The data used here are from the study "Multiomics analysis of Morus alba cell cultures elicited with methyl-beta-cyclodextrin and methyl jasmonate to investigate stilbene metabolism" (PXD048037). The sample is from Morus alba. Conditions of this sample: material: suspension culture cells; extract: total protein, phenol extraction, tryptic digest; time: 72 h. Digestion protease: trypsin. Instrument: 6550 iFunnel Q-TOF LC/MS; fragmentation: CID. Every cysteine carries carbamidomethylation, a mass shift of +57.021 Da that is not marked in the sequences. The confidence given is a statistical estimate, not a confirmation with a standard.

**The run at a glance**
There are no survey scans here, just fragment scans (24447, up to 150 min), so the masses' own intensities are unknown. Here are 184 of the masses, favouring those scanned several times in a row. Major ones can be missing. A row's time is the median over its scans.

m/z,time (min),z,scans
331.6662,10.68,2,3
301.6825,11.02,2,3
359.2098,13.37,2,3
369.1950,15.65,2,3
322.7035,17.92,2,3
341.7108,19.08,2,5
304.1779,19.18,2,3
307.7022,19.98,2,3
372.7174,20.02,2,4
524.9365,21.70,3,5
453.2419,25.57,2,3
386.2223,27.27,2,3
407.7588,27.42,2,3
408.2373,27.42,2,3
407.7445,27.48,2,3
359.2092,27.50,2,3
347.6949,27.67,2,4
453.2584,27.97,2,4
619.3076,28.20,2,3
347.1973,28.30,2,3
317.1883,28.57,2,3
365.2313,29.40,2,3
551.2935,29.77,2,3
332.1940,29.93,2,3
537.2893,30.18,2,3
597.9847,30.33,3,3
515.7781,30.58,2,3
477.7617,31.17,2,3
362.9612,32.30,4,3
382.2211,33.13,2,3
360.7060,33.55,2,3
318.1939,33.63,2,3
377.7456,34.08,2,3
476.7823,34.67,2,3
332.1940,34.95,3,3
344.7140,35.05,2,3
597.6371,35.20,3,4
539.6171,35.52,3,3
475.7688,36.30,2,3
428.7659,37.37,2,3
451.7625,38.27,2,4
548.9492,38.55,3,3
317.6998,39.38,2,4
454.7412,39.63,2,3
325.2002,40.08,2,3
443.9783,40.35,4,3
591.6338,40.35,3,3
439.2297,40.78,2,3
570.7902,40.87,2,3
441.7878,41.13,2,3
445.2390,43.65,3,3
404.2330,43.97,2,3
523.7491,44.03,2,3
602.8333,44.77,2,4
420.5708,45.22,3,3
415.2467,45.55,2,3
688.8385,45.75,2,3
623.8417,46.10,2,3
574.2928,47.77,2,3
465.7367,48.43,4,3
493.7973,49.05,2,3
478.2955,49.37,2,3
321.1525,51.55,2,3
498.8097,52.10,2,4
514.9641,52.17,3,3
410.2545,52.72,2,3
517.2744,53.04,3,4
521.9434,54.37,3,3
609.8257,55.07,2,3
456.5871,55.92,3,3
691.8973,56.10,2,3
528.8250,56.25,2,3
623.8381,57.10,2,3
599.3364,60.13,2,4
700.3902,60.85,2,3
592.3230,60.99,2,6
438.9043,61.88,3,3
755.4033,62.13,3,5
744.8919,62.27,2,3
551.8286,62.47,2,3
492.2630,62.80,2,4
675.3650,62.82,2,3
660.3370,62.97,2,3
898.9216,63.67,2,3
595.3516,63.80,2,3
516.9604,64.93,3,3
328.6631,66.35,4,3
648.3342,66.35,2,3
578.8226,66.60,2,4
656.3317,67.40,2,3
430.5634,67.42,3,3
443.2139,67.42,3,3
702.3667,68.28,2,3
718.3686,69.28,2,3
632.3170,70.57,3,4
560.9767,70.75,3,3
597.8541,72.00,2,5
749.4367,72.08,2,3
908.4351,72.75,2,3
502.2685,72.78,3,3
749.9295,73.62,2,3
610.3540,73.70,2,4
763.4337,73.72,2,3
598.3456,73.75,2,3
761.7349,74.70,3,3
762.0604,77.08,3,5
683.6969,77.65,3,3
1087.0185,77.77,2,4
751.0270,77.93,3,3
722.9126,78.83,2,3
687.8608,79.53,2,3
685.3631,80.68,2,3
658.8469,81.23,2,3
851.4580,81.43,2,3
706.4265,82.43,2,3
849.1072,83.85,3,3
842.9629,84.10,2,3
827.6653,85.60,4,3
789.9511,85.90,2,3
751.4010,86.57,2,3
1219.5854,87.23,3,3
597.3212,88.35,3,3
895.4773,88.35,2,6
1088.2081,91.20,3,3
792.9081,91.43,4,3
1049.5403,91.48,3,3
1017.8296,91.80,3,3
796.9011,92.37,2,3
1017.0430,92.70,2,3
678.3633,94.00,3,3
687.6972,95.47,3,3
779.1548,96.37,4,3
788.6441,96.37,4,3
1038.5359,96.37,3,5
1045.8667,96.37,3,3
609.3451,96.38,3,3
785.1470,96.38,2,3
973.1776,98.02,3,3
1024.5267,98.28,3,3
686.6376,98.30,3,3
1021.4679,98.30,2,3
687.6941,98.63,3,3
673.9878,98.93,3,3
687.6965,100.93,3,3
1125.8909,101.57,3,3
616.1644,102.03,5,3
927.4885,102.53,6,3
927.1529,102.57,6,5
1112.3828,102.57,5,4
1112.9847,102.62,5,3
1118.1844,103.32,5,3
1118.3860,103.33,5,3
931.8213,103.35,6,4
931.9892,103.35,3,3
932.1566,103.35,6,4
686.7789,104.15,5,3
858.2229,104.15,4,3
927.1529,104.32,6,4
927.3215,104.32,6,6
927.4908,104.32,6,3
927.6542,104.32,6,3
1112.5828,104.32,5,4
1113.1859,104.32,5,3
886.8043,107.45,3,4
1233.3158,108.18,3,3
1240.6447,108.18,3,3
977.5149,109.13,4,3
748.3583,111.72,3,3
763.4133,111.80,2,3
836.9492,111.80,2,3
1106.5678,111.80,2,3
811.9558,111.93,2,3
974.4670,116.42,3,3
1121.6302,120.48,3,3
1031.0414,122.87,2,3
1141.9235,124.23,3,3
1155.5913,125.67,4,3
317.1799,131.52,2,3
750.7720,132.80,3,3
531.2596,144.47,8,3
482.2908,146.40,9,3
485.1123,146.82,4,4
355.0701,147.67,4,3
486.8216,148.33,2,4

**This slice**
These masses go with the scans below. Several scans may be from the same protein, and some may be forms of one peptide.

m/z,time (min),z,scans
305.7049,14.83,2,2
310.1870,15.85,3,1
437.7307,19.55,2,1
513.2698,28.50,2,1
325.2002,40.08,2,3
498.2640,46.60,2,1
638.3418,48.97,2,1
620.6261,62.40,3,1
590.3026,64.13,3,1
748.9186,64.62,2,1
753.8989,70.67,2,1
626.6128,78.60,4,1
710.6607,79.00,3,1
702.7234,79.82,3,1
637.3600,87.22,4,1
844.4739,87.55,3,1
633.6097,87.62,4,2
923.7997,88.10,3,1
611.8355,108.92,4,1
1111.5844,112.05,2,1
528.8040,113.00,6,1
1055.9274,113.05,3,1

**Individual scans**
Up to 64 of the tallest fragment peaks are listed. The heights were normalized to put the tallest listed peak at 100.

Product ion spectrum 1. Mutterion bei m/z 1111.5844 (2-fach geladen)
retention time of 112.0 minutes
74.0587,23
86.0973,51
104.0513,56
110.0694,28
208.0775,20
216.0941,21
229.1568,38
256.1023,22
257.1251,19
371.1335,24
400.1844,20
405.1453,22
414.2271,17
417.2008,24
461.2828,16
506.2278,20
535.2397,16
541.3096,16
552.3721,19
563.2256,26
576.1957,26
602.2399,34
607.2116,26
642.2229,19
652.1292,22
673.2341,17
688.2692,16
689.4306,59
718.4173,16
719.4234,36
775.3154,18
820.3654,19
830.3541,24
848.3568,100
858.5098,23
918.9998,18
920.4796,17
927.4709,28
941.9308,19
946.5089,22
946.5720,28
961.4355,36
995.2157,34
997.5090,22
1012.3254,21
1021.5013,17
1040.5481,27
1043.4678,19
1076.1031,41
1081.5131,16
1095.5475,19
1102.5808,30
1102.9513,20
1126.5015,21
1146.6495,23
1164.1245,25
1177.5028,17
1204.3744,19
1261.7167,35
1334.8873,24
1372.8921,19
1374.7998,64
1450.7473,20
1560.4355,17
Sequence: AAMGTMDGIIDTVSAVHPLLPL, 90%
Protein: mannitol dehydrogenase (L484_002334, W9R066, Morus notabilis)
Peak identities:
229.1568 → y2+
552.3721 → y5+
689.4306 → y6+
946.5720 → y9+
1261.7167 → y12+
1374.7998 → y13+
946.5089 → y18++
1040.5481 → y20++
563.2256 → b6+
848.3568 → b9+
961.4355 → b10+
1177.5028 → b12+
997.5090 → b20++
830.3541 → b9-H2O+
820.3654 → a9+
1102.5808 → precursor-H2O++
461.2828 → int HPLL
74.0587 → imm. T
86.0973 → imm. L/I
104.0513 → imm. M
110.0694 → imm. H

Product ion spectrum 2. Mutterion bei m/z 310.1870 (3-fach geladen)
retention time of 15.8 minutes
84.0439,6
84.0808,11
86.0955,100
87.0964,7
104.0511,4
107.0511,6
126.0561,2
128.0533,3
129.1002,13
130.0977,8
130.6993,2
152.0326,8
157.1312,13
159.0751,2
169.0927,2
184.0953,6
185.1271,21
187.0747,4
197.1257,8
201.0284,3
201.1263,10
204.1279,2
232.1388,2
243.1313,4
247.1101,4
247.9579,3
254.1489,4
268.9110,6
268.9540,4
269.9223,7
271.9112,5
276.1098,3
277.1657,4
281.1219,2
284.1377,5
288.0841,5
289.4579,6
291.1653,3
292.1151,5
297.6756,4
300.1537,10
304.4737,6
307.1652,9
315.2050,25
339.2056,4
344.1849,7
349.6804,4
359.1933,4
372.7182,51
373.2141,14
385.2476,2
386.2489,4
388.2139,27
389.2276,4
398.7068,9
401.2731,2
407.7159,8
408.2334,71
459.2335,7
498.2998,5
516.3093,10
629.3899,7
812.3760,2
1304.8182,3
Sequence: LADLKPSGK, 99%
Protein: dihydroxy-acid dehydratase (L484_017928, W9R9B5, Morus notabilis)
Peak identities:
291.1653 → y3+
388.2139 → y4+
516.3093 → y5+
629.3899 → y6+
315.2050 → y6++
372.7182 → y7++
408.2334 → y8++
185.1271 → b2+
300.1537 → b3+
129.1002 → y1-H2O+
498.2998 → y5-H2O+
157.1312 → a2+
84.0808 → imm. K-NH3
86.0955 → imm. L/I

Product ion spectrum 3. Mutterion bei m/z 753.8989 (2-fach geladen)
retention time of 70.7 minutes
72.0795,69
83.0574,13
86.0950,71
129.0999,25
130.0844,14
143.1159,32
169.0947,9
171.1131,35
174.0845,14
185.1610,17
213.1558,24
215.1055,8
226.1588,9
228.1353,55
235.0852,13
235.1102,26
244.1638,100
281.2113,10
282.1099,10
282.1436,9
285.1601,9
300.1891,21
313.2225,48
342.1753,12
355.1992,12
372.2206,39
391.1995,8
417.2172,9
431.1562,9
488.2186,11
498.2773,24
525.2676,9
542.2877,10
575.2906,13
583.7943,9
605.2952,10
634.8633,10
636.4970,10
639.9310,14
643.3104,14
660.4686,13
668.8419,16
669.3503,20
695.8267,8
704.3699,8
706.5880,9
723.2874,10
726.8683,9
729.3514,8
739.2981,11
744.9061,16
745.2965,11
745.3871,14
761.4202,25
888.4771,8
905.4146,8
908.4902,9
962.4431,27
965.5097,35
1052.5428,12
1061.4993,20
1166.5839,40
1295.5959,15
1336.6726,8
Sequence: VAGINSGFFELQPK, 99%
Protein: Phenylalanine ammonia-lyase (PAL, A0A068CAA9, Morus alba)
Peak identities:
244.1638 → y2+
372.2206 → y3+
761.4202 → y6+
908.4902 → y7+
965.5097 → y8+
1052.5428 → y9+
1166.5839 → y10+
583.7943 → y10++
1336.6726 → y12+
668.8419 → y12++
704.3699 → y13++
171.1131 → b2+
228.1353 → b3+
542.2877 → b6+
130.0844 → y1-NH3+
355.1992 → y3-NH3+
575.2906 → y10-NH3++
525.2676 → b6-NH3+
729.3514 → b8-NH3+
143.1159 → a2+
744.9061 → precursor-H2O++
745.3871 → precursor-NH3++
72.0795 → imm. V
86.0950 → imm. L/I

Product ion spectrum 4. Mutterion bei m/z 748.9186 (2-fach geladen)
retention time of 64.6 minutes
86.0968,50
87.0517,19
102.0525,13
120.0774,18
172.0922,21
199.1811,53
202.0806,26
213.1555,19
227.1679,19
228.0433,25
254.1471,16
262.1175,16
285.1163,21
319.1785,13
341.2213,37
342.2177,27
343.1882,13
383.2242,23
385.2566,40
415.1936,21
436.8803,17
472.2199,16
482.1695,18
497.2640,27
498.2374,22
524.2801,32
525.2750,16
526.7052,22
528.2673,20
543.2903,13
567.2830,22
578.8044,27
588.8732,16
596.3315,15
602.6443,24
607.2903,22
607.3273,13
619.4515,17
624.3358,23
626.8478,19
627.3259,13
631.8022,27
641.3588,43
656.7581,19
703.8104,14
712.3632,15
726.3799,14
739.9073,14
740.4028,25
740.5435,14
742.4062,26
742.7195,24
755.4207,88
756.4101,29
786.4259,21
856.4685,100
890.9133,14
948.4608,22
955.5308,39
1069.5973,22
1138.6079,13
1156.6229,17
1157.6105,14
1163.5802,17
Sequence: LLNSNVTPCLPLR, 99%
Protein: a variant or close relative of Phenylalanine ammonia-lyase (PAL, A0A068CAA9, Morus alba)
Peak identities:
385.2566 → y3+
755.4207 → y6+
856.4685 → y7+
955.5308 → y8+
1069.5973 → y9+
1156.6229 → y10+
578.8044 → y10++
341.2213 → b3+
641.3588 → b6+
742.4062 → b7+
1138.6079 → y10-H2O+
627.3259 → y11-NH3++
524.2801 → b5-H2O+
525.2750 → b5-NH3+
624.3358 → b6-NH3+
199.1811 → a2+
739.9073 → precursor-H2O++
740.4028 → precursor-NH3++
202.0806 → int NS
415.1936 → int NSNV
472.2199 → int TPCL
86.0968 → imm. L/I

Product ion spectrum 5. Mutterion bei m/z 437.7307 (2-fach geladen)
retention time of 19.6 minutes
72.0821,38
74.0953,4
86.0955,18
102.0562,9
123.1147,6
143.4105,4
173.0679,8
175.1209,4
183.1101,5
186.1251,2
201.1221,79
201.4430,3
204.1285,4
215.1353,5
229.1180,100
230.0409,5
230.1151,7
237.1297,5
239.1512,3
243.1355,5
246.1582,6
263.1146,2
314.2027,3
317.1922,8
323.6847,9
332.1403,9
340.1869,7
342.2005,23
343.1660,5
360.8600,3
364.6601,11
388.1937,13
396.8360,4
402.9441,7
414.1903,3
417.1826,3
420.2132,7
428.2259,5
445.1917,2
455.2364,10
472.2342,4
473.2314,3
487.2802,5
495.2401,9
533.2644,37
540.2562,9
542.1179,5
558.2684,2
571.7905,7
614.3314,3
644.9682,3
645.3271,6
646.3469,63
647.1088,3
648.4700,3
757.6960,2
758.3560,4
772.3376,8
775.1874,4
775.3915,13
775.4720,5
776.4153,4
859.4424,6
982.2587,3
Sequence: VELSEAAR, 90%
Protein: Phenylalanine ammonia-lyase (PAL, A0A068CAA9, Morus alba)
Peak identities:
175.1209 → y1+
246.1582 → y2+
317.1922 → y3+
533.2644 → y5+
646.3469 → y6+
323.6847 → y6++
775.3915 → y7+
388.1937 → y7++
229.1180 → b2+
342.2005 → b3+
558.2684 → b5+
428.2259 → y4-H2O+
758.3560 → y7-NH3+
540.2562 → b5-H2O+
201.1221 → a2+
314.2027 → a3+
72.0821 → imm. V
86.0955 → imm. L/I

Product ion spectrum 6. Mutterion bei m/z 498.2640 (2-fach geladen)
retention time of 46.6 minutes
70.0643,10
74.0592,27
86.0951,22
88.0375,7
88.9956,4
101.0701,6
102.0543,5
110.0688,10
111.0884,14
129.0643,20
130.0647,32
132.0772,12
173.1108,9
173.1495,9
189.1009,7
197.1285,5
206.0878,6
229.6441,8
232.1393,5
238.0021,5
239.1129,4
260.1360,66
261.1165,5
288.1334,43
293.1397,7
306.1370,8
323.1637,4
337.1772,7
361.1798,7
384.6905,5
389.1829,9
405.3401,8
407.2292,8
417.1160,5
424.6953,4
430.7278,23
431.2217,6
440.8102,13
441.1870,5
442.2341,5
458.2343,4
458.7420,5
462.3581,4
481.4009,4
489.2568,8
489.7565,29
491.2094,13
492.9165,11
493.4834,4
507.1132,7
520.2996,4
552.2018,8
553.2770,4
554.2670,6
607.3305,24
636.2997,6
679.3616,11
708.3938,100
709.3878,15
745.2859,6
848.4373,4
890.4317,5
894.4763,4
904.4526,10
Sequence: TWTSLPYK, 85%
Protein: dihydroxy-acid dehydratase (L484_017928, W9R9B5, Morus notabilis)
Peak identities:
407.2292 → y3+
708.3938 → y6+
894.4763 → y7+
288.1334 → b2+
389.1829 → b3+
74.0592 → a1+
489.2568 → precursor-H2O++
70.0643 → imm. P
86.0951 → imm. L/I

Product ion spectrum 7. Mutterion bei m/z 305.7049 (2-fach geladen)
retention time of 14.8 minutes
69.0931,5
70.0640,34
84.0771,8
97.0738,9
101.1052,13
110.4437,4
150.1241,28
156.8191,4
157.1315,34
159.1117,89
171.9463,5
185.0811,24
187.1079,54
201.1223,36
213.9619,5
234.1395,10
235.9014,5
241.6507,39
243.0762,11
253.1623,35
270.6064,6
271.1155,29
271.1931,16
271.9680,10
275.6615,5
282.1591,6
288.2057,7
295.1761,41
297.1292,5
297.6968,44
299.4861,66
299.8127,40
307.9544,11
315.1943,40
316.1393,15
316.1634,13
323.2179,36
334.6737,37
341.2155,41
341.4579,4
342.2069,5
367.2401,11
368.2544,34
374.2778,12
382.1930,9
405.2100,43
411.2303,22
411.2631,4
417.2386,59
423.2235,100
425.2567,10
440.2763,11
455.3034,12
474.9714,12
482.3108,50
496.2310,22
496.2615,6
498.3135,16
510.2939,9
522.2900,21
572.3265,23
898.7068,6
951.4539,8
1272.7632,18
Sequence: no peptide assigned

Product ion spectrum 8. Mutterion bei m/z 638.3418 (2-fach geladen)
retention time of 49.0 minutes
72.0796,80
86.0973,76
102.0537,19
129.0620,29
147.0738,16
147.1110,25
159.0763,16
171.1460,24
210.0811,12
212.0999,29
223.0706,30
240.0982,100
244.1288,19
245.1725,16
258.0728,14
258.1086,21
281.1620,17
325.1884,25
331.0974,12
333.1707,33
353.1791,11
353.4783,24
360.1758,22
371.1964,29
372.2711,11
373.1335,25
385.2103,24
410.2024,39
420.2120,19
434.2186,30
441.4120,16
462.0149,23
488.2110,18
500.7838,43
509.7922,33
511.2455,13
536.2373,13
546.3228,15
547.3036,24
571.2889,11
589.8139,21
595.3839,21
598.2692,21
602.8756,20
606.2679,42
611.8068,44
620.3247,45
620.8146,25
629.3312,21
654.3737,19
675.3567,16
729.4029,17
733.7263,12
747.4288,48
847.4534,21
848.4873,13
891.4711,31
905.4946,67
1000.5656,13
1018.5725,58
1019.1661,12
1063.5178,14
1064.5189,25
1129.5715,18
Sequence: EQLGTSLLTGEK, 99%
Protein: Phenylalanine ammonia-lyase (PAL, A0A068CAA9, Morus alba)
Peak identities:
147.1110 → y1+
333.1707 → y3+
434.2186 → y4+
547.3036 → y5+
747.4288 → y7+
848.4873 → y8+
905.4946 → y9+
1018.5725 → y10+
509.7922 → y10++
258.1086 → b2+
371.1964 → b3+
1129.5715 → b11+
729.4029 → y7-H2O+
1000.5656 → y10-H2O+
500.7838 → y10-H2O++
240.0982 → b2-H2O+
353.1791 → b3-H2O+
410.2024 → b4-H2O+
511.2455 → b5-H2O+
102.0537 → a1+
629.3312 → precursor-H2O++
159.0763 → int GT
86.0973 → imm. L/I

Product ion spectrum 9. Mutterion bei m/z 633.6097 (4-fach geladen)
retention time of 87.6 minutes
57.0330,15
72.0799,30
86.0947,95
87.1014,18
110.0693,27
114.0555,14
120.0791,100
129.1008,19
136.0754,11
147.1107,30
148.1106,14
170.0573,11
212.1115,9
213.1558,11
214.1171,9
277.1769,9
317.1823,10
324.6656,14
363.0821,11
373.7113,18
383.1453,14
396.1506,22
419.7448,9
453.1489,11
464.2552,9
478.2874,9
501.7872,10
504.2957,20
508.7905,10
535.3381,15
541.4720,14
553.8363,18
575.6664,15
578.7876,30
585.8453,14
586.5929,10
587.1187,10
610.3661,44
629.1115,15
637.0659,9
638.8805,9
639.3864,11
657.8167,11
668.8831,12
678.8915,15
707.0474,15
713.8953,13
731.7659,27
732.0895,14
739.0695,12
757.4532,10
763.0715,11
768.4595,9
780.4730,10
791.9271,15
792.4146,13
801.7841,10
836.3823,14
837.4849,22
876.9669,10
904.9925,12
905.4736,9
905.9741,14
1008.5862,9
Sequence: [+27.9949]-YFGLDKPGLHVGIVGLGGLGHVAVK, 85%
Protein: mannitol dehydrogenase (L484_002334, W9R066, Morus notabilis)
Peak identities:
147.1107 → y1+
277.1769 → y5++
610.3661 → y6+
780.4730 → y8+
837.4849 → y9+
504.2957 → y11++
553.8363 → y12++
638.8805 → y14++
731.7659 → y23+++
585.8453 → y24++++
396.1506 → b3+
578.7876 → b10++
904.9925 → b18++
739.0695 → b22+++
129.1008 → y1-H2O+
629.1115 → precursor-H2O++++
72.0799 → imm. V
86.0947 → imm. L/I
110.0693 → imm. H
120.0791 → imm. F
136.0754 → imm. Y
639.3864 → y14++ iso1

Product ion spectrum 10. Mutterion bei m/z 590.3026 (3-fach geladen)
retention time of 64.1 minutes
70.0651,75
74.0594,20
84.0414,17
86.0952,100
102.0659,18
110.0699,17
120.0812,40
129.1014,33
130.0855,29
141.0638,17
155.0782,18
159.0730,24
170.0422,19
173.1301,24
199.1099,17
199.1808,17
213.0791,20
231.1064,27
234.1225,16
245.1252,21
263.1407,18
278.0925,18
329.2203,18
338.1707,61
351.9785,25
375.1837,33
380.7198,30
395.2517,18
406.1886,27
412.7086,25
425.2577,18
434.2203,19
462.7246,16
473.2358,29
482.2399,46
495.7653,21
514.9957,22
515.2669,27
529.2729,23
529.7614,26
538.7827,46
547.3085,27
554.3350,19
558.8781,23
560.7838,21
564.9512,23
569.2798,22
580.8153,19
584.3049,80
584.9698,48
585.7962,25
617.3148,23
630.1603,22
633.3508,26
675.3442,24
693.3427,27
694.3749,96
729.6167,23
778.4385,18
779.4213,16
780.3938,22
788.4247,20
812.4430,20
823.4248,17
Sequence: FLREELGTEFLTGEK, 90%
Protein: Phenylalanine ammonia-lyase (PAL1, A0A0M4KXK5, Morus alba)
Peak identities:
74.0594 → y1++
434.2203 → y4+
547.3085 → y5+
694.3749 → y6+
823.4248 → y7+
675.3442 → b5+
338.1707 → b5++
788.4247 → b6+
129.1014 → y1-H2O+
130.0855 → y1-NH3+
482.2399 → y9-H2O++
538.7827 → y10-H2O++
529.2729 → b4-NH3+
529.7614 → b9-NH3++
584.3049 → precursor-H2O+++
86.0952 → imm. L/I
120.0812 → imm. F

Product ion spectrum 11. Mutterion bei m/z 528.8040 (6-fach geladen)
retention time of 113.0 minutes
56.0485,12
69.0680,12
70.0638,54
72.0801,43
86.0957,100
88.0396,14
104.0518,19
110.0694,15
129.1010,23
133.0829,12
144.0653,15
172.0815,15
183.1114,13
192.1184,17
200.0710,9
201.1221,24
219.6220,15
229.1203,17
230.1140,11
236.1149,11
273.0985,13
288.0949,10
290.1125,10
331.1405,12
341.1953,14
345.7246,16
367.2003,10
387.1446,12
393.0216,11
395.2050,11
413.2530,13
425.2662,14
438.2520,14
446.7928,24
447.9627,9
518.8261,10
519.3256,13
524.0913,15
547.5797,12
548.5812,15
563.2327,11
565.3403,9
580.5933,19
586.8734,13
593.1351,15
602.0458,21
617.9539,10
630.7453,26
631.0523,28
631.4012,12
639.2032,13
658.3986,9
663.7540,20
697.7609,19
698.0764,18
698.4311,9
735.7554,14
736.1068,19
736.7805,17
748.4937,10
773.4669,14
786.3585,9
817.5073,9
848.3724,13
Sequence: AAMGTMDGIIDTVSAVHPLLPLIGLLKPHGK as its M+2 isotope, 35%
Protein: mannitol dehydrogenase (L484_002334, W9R066, Morus notabilis), if the peptide is right
Peak identities:
341.1953 → y3+
438.2520 → y4+
425.2662 → y8++
586.8734 → y11++
748.4937 → y14++
663.7540 → y19+++
773.4669 → y22+++
331.1405 → b4+
563.2327 → b6+
848.3724 → b9+
129.1010 → y1-H2O+
395.2050 → int SAVH
70.0638 → imm. P
72.0801 → imm. V
86.0957 → imm. L/I
88.0396 → imm. D
104.0518 → imm. M
110.0694 → imm. H

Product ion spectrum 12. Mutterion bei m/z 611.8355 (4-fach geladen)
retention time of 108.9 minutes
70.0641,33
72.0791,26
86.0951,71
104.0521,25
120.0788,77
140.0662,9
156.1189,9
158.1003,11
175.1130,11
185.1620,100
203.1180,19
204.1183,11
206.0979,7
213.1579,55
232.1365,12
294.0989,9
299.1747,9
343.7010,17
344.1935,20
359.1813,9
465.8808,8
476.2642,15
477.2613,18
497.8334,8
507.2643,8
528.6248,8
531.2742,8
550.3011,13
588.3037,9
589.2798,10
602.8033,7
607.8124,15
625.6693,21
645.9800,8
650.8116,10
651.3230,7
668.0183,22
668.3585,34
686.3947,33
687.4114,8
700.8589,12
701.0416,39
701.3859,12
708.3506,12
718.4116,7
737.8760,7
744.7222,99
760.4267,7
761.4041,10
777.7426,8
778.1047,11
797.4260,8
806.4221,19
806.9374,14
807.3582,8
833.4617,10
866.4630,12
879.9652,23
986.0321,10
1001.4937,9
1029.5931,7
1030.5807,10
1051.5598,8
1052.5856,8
Sequence: LVMVGAPEKPLELPVFPLLMGR and a calcium ion in place of two protons (+37.947 Da), position not fixed by the fragments, 40%
Protein: mannitol dehydrogenase (L484_002334, W9R066, Morus notabilis), if the peptide is right
Peak identities:
232.1365 → y2+
476.2642 → y4+
686.3947 → y6+
343.7010 → y6++
833.4617 → y7+
1029.5931 → y9+
668.0183 → y18+++
701.0416 → y19+++
744.7222 → y20+++
777.7426 → y21+++
213.1579 → b2+
344.1935 → b3+
797.4260 → b8+
708.3506 → b13++
806.4221 → b15++
879.9652 → b16++
185.1620 → a2+
70.0641 → imm. P
72.0791 → imm. V
86.0951 → imm. L/I
104.0521 → imm. M
120.0788 → imm. F
668.3585 → y18+++ iso1

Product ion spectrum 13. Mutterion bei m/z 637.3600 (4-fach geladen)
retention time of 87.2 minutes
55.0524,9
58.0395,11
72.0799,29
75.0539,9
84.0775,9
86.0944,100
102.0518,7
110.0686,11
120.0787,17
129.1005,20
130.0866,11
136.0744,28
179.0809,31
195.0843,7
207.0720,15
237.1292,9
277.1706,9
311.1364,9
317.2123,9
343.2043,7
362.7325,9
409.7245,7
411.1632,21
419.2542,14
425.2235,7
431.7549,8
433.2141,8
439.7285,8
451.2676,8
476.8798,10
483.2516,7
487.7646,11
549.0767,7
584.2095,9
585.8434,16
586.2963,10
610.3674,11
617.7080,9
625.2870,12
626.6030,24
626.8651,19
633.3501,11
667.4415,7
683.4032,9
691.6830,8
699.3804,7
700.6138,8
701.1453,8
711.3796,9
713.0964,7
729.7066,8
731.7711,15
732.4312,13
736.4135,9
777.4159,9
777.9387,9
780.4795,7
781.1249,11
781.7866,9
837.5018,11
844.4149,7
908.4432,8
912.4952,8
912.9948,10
Sequence: [+43.0058]-YFGLDKPGLHVGIVGLGGLGHVAVK, 25%; or YFGLDK[+43.0058]PGLHVGIVGLGGLGHVAVK, 5%
Positional isomers that this scan does not fully resolve.
Protein: mannitol dehydrogenase (L484_002334, W9R066, Morus notabilis), if the peptide is right
Peak identities, assuming the first:
317.2123 → y3+
610.3674 → y6+
780.4795 → y8+
837.5018 → y9+
419.2542 → y9++
731.7711 → y23+++
549.0767 → y23++++
585.8434 → y24++++
411.1632 → b3+
586.2963 → b10++
912.4952 → b18++
130.0866 → y1-NH3+
179.0809 → a1+
72.0799 → imm. V
86.0944 → imm. L/I
110.0686 → imm. H
120.0787 → imm. F
136.0744 → imm. Y
912.9948 → b18++ iso1

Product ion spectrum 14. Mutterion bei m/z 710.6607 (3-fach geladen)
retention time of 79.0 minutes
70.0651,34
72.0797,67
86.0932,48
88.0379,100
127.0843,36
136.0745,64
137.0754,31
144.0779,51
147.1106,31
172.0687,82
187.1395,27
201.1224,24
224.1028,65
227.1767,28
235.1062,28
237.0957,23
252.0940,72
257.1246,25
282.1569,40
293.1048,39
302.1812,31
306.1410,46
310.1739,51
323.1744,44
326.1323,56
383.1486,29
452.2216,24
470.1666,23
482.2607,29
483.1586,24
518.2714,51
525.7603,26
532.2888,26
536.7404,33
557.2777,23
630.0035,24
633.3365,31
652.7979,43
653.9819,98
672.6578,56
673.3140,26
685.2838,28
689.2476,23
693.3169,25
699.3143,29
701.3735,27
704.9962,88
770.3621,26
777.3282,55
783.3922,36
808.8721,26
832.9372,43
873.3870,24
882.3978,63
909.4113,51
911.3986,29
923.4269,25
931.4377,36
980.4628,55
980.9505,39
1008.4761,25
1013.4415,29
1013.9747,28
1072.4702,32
Sequence: NGPVEVDFTVYEDFAHYK, 90%
Protein: Cathepsin B (L484_022985, W9RK15, Morus notabilis)
Peak identities:
147.1106 → y1+
310.1739 → y2+
518.2714 → y4+
909.4113 → y7+
1072.4702 → y8+
536.7404 → y8++
931.4377 → y15++
1008.4761 → y17++
172.0687 → b2+
808.8721 → y13-NH3++
873.3870 → y14-NH3++
252.0940 → b3-NH3+
693.3169 → b7-H2O+
144.0779 → a2+
704.9962 → precursor-NH3+++
70.0651 → imm. P
72.0797 → imm. V
88.0379 → imm. D
136.0745 → imm. Y

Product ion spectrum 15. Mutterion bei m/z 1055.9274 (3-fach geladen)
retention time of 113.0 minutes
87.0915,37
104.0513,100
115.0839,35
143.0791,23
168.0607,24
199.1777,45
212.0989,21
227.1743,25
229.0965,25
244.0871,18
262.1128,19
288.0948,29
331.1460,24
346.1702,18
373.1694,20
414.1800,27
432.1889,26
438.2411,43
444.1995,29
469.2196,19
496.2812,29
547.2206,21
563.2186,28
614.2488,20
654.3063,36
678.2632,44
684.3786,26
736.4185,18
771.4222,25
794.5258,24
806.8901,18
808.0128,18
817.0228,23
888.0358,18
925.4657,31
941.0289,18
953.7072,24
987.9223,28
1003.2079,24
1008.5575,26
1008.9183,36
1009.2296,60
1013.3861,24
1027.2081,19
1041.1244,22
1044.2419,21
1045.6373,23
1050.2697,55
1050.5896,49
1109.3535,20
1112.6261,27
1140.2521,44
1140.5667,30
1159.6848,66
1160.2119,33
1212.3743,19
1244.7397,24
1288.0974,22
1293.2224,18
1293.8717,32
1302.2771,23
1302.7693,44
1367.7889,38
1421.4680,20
Sequence: AAMGTMDGIIDTVSAVHPLLPLIGLLKPHGK, 90%
Protein: mannitol dehydrogenase (L484_002334, W9R066, Morus notabilis)
Peak identities:
438.2411 → y4+
817.0228 → y15++
1045.6373 → y20++
1159.6848 → y22++
1244.7397 → y24++
1302.2771 → y25++
1367.7889 → y26++
1008.5575 → y29+++
143.0791 → b2+
331.1460 → b4+
432.1889 → b5+
563.2186 → b6+
678.2632 → b7+
414.1800 → b5-H2O+
115.0839 → a2+
104.0513 → imm. M
1302.7693 → y25++ iso1

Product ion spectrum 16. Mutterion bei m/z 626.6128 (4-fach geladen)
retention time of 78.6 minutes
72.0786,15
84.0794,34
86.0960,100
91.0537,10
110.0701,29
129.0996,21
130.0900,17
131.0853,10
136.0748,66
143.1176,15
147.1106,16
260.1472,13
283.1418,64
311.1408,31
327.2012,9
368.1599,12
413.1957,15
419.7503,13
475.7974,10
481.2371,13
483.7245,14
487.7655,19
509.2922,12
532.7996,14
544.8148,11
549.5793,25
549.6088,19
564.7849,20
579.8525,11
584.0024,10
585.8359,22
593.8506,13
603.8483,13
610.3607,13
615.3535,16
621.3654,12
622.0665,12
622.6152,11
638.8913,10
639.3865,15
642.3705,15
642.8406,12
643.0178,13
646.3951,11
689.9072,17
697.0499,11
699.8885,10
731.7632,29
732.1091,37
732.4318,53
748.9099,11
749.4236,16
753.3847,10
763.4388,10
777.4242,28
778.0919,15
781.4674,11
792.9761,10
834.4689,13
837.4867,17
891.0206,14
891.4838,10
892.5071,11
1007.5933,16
Compared with scan 9, this peptide measures about 27.99 Da lighter. Shared peaks include scan 9's y1+, y6+, y9+, y14++ and y23+++. Moved by the same mass, divided by the ion's charge: that scan's b3+ to 368.1599, b10++ to 564.7849.
Sequence: YFGLDKPGLHVGIVGLGGLGHVAVK, 90%
Protein: mannitol dehydrogenase (L484_002334, W9R066, Morus notabilis)
Peak identities:
147.1106 → y1+
610.3607 → y6+
837.4867 → y9+
475.7974 → y10++
1007.5933 → y11+
638.8913 → y14++
731.7632 → y23+++
311.1408 → b2+
368.1599 → b3+
481.2371 → b4+
564.7849 → b10++
642.8406 → b12++
748.9099 → b14++
777.4242 → b15++
763.4388 → y8-NH3+
283.1418 → a2+
327.2012 → int GIVG
72.0786 → imm. V
84.0794 → imm. K-NH3
86.0960 → imm. L/I
110.0701 → imm. H
136.0748 → imm. Y

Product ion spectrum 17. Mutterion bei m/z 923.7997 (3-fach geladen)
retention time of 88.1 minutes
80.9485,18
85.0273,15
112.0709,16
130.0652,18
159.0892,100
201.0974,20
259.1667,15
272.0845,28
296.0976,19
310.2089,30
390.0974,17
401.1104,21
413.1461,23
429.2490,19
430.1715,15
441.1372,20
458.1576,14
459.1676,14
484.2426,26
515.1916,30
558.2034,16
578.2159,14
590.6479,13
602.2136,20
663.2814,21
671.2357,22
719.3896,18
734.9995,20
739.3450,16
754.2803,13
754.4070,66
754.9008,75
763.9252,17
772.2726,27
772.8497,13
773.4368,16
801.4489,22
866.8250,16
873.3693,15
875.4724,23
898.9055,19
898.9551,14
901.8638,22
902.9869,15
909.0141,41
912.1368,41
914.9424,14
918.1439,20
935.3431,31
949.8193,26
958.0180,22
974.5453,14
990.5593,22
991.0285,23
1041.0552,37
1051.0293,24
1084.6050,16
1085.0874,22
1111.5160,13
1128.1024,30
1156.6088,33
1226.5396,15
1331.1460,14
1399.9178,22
Sequence: NEWGN[+0.9840]STYPLVPGHEIVGVVTEVGSK, 50%; or N[+0.9840]EWGNSTYPLVPGHEIVGVVTEVGSK, 25%; or NEWGNSTYPLVPGHEIVGVVTEVGSK as its M+1 isotope, 15%
The extra dalton could be deamidation or an isotope peak.
Protein: mannitol dehydrogenase (L484_002334, W9R066, Morus notabilis)
Peak identities, assuming the first:
719.3896 → y7+
875.4724 → y9+
974.5453 → y10+
754.4070 → y15++
909.0141 → y18++
990.5593 → y19++
1041.0552 → y20++
1084.6050 → y21++
430.1715 → b3+
602.2136 → b5+
801.4489 → y8-NH3+
413.1461 → b3-NH3+
671.2357 → b6-H2O+
935.3431 → b8-H2O+
310.2089 → int PLV
159.0892 → imm. W

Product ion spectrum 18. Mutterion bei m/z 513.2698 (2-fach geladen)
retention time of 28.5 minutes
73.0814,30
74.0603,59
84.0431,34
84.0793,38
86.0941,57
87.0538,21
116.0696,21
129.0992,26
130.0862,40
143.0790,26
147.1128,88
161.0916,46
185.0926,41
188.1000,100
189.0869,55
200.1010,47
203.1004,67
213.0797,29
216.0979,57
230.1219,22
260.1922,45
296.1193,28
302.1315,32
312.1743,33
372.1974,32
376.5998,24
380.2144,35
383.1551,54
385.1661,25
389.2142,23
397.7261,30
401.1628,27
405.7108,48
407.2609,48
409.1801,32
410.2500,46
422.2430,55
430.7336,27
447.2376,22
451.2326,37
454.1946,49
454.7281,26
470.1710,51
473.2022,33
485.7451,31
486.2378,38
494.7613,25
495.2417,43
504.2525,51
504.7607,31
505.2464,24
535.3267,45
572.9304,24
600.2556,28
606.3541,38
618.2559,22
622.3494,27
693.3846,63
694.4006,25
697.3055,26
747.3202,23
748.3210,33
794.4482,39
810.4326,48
Sequence: NTSTSIFQK, 98%
Protein: Phenylalanine ammonia-lyase (PAL, A0A068CAA9, Morus alba)
Peak identities:
147.1128 → y1+
422.2430 → y3+
535.3267 → y4+
622.3494 → y5+
810.4326 → y7+
216.0979 → b2+
130.0862 → y1-NH3+
447.2376 → y8-H2O++
473.2022 → b5-H2O+
87.0538 → a1+
188.1000 → a2+
504.2525 → precursor-H2O++
504.7607 → precursor-NH3++
74.0603 → imm. T
84.0431 → imm. Q-NH3
86.0941 → imm. L/I

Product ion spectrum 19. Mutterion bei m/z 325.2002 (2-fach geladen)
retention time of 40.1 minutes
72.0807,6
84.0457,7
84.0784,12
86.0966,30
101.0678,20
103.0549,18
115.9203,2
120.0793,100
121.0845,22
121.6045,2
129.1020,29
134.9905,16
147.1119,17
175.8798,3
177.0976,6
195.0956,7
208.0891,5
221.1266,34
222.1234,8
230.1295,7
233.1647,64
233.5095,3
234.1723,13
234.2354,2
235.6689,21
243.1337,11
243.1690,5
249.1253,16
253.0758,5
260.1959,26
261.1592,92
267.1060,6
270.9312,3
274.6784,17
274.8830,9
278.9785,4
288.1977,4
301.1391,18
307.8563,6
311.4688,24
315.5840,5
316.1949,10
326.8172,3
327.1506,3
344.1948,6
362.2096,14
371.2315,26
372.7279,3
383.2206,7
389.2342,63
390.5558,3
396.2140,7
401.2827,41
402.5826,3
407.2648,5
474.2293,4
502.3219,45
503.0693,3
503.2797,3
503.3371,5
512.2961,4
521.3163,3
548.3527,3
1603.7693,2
Sequence: no peptide assigned

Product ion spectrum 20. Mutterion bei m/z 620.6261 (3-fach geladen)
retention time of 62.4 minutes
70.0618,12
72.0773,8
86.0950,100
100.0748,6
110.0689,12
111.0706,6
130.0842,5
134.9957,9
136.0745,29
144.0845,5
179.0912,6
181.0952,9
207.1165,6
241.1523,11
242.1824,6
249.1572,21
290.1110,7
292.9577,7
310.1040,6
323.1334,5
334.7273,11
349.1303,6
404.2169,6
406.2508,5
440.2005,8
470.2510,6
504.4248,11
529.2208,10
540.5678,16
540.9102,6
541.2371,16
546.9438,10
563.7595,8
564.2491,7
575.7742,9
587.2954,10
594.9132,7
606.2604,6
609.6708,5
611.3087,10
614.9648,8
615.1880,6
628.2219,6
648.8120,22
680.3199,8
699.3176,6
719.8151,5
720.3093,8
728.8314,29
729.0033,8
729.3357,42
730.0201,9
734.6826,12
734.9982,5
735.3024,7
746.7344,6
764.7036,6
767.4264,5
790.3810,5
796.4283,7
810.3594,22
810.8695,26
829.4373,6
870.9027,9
Sequence: [+27.9949]-VLYCGICHSDLHMVK, 40%
Protein: mannitol dehydrogenase (L484_002334, W9R066, Morus notabilis), if the peptide is right
Peak identities:
563.7595 → y9++
648.8120 → y11++
728.8314 → y12++
810.3594 → y13++
241.1523 → b2+
404.2169 → b3+
564.2491 → b4+
130.0842 → y1-NH3+
719.8151 → y12-H2O++
720.3093 → y12-NH3++
100.0748 → a1+
86.0950 → imm. L/I
110.0689 → imm. H
136.0745 → imm. Y
729.3357 → y12++ iso1

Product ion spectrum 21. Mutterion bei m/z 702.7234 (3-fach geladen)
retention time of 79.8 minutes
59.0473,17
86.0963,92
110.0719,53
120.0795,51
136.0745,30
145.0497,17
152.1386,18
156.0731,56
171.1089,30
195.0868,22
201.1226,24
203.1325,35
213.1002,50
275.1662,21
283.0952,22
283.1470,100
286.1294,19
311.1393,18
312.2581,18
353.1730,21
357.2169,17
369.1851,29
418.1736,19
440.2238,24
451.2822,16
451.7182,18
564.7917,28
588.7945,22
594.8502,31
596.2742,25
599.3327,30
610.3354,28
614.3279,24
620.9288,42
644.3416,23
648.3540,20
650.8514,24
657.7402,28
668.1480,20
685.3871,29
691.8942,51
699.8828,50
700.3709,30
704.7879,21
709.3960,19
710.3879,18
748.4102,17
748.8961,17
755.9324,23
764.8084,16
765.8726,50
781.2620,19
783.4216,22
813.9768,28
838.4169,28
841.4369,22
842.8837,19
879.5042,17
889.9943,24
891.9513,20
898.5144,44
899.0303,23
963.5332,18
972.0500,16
Relative to scan 16, this peptide measures about 397.27 Da lighter. Shared peaks include that scan's b2+ and b10++. Shifted by that mass: that scan's y9+ to 440.2238 (y5+ here).
Sequence: YFGLDKPGLHVGIVGLGGLGH, 99%
Protein: mannitol dehydrogenase (L484_002334, W9R066, Morus notabilis)
Peak identities:
213.1002 → y2+
440.2238 → y5+
610.3354 → y7+
709.3960 → y8+
879.5042 → y10+
691.8942 → y15++
755.9324 → y16++
898.5144 → y19++
972.0500 → y20++
311.1393 → b2+
596.2742 → b5+
564.7917 → b10++
614.3279 → b11++
195.0868 → y2-H2O+
889.9943 → y19-NH3++
963.5332 → y20-NH3++
283.1470 → a2+
86.0963 → imm. L/I
110.0719 → imm. H
120.0795 → imm. F
136.0745 → imm. Y

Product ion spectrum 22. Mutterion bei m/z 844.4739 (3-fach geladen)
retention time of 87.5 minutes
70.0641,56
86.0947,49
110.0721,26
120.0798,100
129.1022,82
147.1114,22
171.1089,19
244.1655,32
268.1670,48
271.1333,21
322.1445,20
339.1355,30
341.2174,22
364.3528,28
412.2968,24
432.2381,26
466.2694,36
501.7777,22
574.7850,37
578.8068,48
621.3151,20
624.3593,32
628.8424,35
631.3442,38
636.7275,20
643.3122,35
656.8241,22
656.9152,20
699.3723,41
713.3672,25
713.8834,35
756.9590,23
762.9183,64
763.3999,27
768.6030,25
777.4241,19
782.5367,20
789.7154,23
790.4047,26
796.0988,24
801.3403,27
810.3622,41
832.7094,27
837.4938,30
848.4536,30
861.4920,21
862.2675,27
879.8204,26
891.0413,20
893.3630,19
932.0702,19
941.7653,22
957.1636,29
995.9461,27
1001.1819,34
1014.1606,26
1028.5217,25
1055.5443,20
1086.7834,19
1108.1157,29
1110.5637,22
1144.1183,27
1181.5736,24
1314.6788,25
Sequence: unidentified

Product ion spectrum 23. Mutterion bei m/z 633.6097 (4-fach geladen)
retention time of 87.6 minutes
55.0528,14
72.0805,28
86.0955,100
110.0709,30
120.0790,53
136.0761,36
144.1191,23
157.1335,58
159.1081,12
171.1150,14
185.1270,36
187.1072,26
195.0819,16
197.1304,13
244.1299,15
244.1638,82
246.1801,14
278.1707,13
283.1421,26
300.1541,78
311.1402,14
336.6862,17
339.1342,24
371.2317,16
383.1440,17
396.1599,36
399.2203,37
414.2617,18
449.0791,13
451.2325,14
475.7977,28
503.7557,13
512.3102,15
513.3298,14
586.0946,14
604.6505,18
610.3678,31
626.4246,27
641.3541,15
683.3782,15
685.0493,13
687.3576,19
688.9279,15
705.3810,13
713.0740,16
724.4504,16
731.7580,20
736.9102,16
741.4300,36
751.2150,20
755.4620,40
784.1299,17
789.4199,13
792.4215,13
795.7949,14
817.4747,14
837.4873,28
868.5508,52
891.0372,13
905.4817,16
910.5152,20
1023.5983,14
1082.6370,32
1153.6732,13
Sequence: no reliable match

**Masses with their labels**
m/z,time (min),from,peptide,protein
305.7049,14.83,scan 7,unknown,-
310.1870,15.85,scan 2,LADLKPSGK,dihydroxy-acid dehydratase (W9R9B5)
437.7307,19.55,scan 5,VELSEAAR,PAL
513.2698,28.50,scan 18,NTSTSIFQK,PAL
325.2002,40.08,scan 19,unknown,-
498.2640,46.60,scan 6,TWTSLPYK,dihydroxy-acid dehydratase (W9R9B5)
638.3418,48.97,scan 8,EQLGTSLLTGEK,PAL
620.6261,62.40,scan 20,[+27.9949]-VLYCGICHSDLHMVK (only a guess),"mannitol dehydrogenase (W9R066), if the peptide is right"
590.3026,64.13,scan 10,FLREELGTEFLTGEK,PAL1
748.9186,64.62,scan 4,LLNSNVTPCLPLR,a variant or close relative of PAL
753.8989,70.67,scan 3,VAGINSGFFELQPK,PAL
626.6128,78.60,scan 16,YFGLDKPGLHVGIVGLGGLGHVAVK,mannitol dehydrogenase (W9R066)
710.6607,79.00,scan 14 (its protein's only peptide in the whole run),NGPVEVDFTVYEDFAHYK,Cathepsin B (W9RK15) (rests on one peptide)
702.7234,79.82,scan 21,YFGLDKPGLHVGIVGLGGLGH,mannitol dehydrogenase (W9R066)
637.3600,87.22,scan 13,[+43.0058]-YFGLDKPGLHVGIVGLGGLGHVAVK (only a guess),"mannitol dehydrogenase (W9R066), if the peptide is right"
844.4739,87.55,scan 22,unknown,-
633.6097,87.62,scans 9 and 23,[+27.9949]-YFGLDKPGLHVGIVGLGGLGHVAVK,mannitol dehydrogenase (W9R066)
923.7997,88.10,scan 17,NEWGN[+0.9840]STYPLVPGHEIVGVVTEVGSK (uncertain),mannitol dehydrogenase (W9R066)
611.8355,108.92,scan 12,"LVMVGAPEKPLELPVFPLLMGR plus a calcium ion in place of two protons (+37.947 Da), site not determined (only a guess)","mannitol dehydrogenase (W9R066), if the peptide is right"
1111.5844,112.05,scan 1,AAMGTMDGIIDTVSAVHPLLPL,mannitol dehydrogenase (W9R066)
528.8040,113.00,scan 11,AAMGTMDGIIDTVSAVHPLLPLIGLLKPHGK as its M+2 isotope (only a guess),"mannitol dehydrogenase (W9R066), if the peptide is right"
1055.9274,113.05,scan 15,AAMGTMDGIIDTVSAVHPLLPLIGLLKPHGK,mannitol dehydrogenase (W9R066)

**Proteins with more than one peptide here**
- Scans 1, 9, 15, 16, 17 and 21: 5 peptides of mannitol dehydrogenase (L484_002334, W9R066, Morus notabilis). These scans cover residues 59-84, 177-201 and 243-273 of its 364 residues. Scans 11, 12, 13 and 20 may belong here too.
- Scans 2 and 6: 2 peptides of dihydroxy-acid dehydratase (L484_017928, W9R9B5, Morus notabilis). These scans cover residues 352-360 and 575-582 of its 606 residues.
- Scans 3, 4, 5, 8 and 18: 5 peptides of Phenylalanine ammonia-lyase (PAL, A0A068CAA9, Morus alba) or of its close relatives.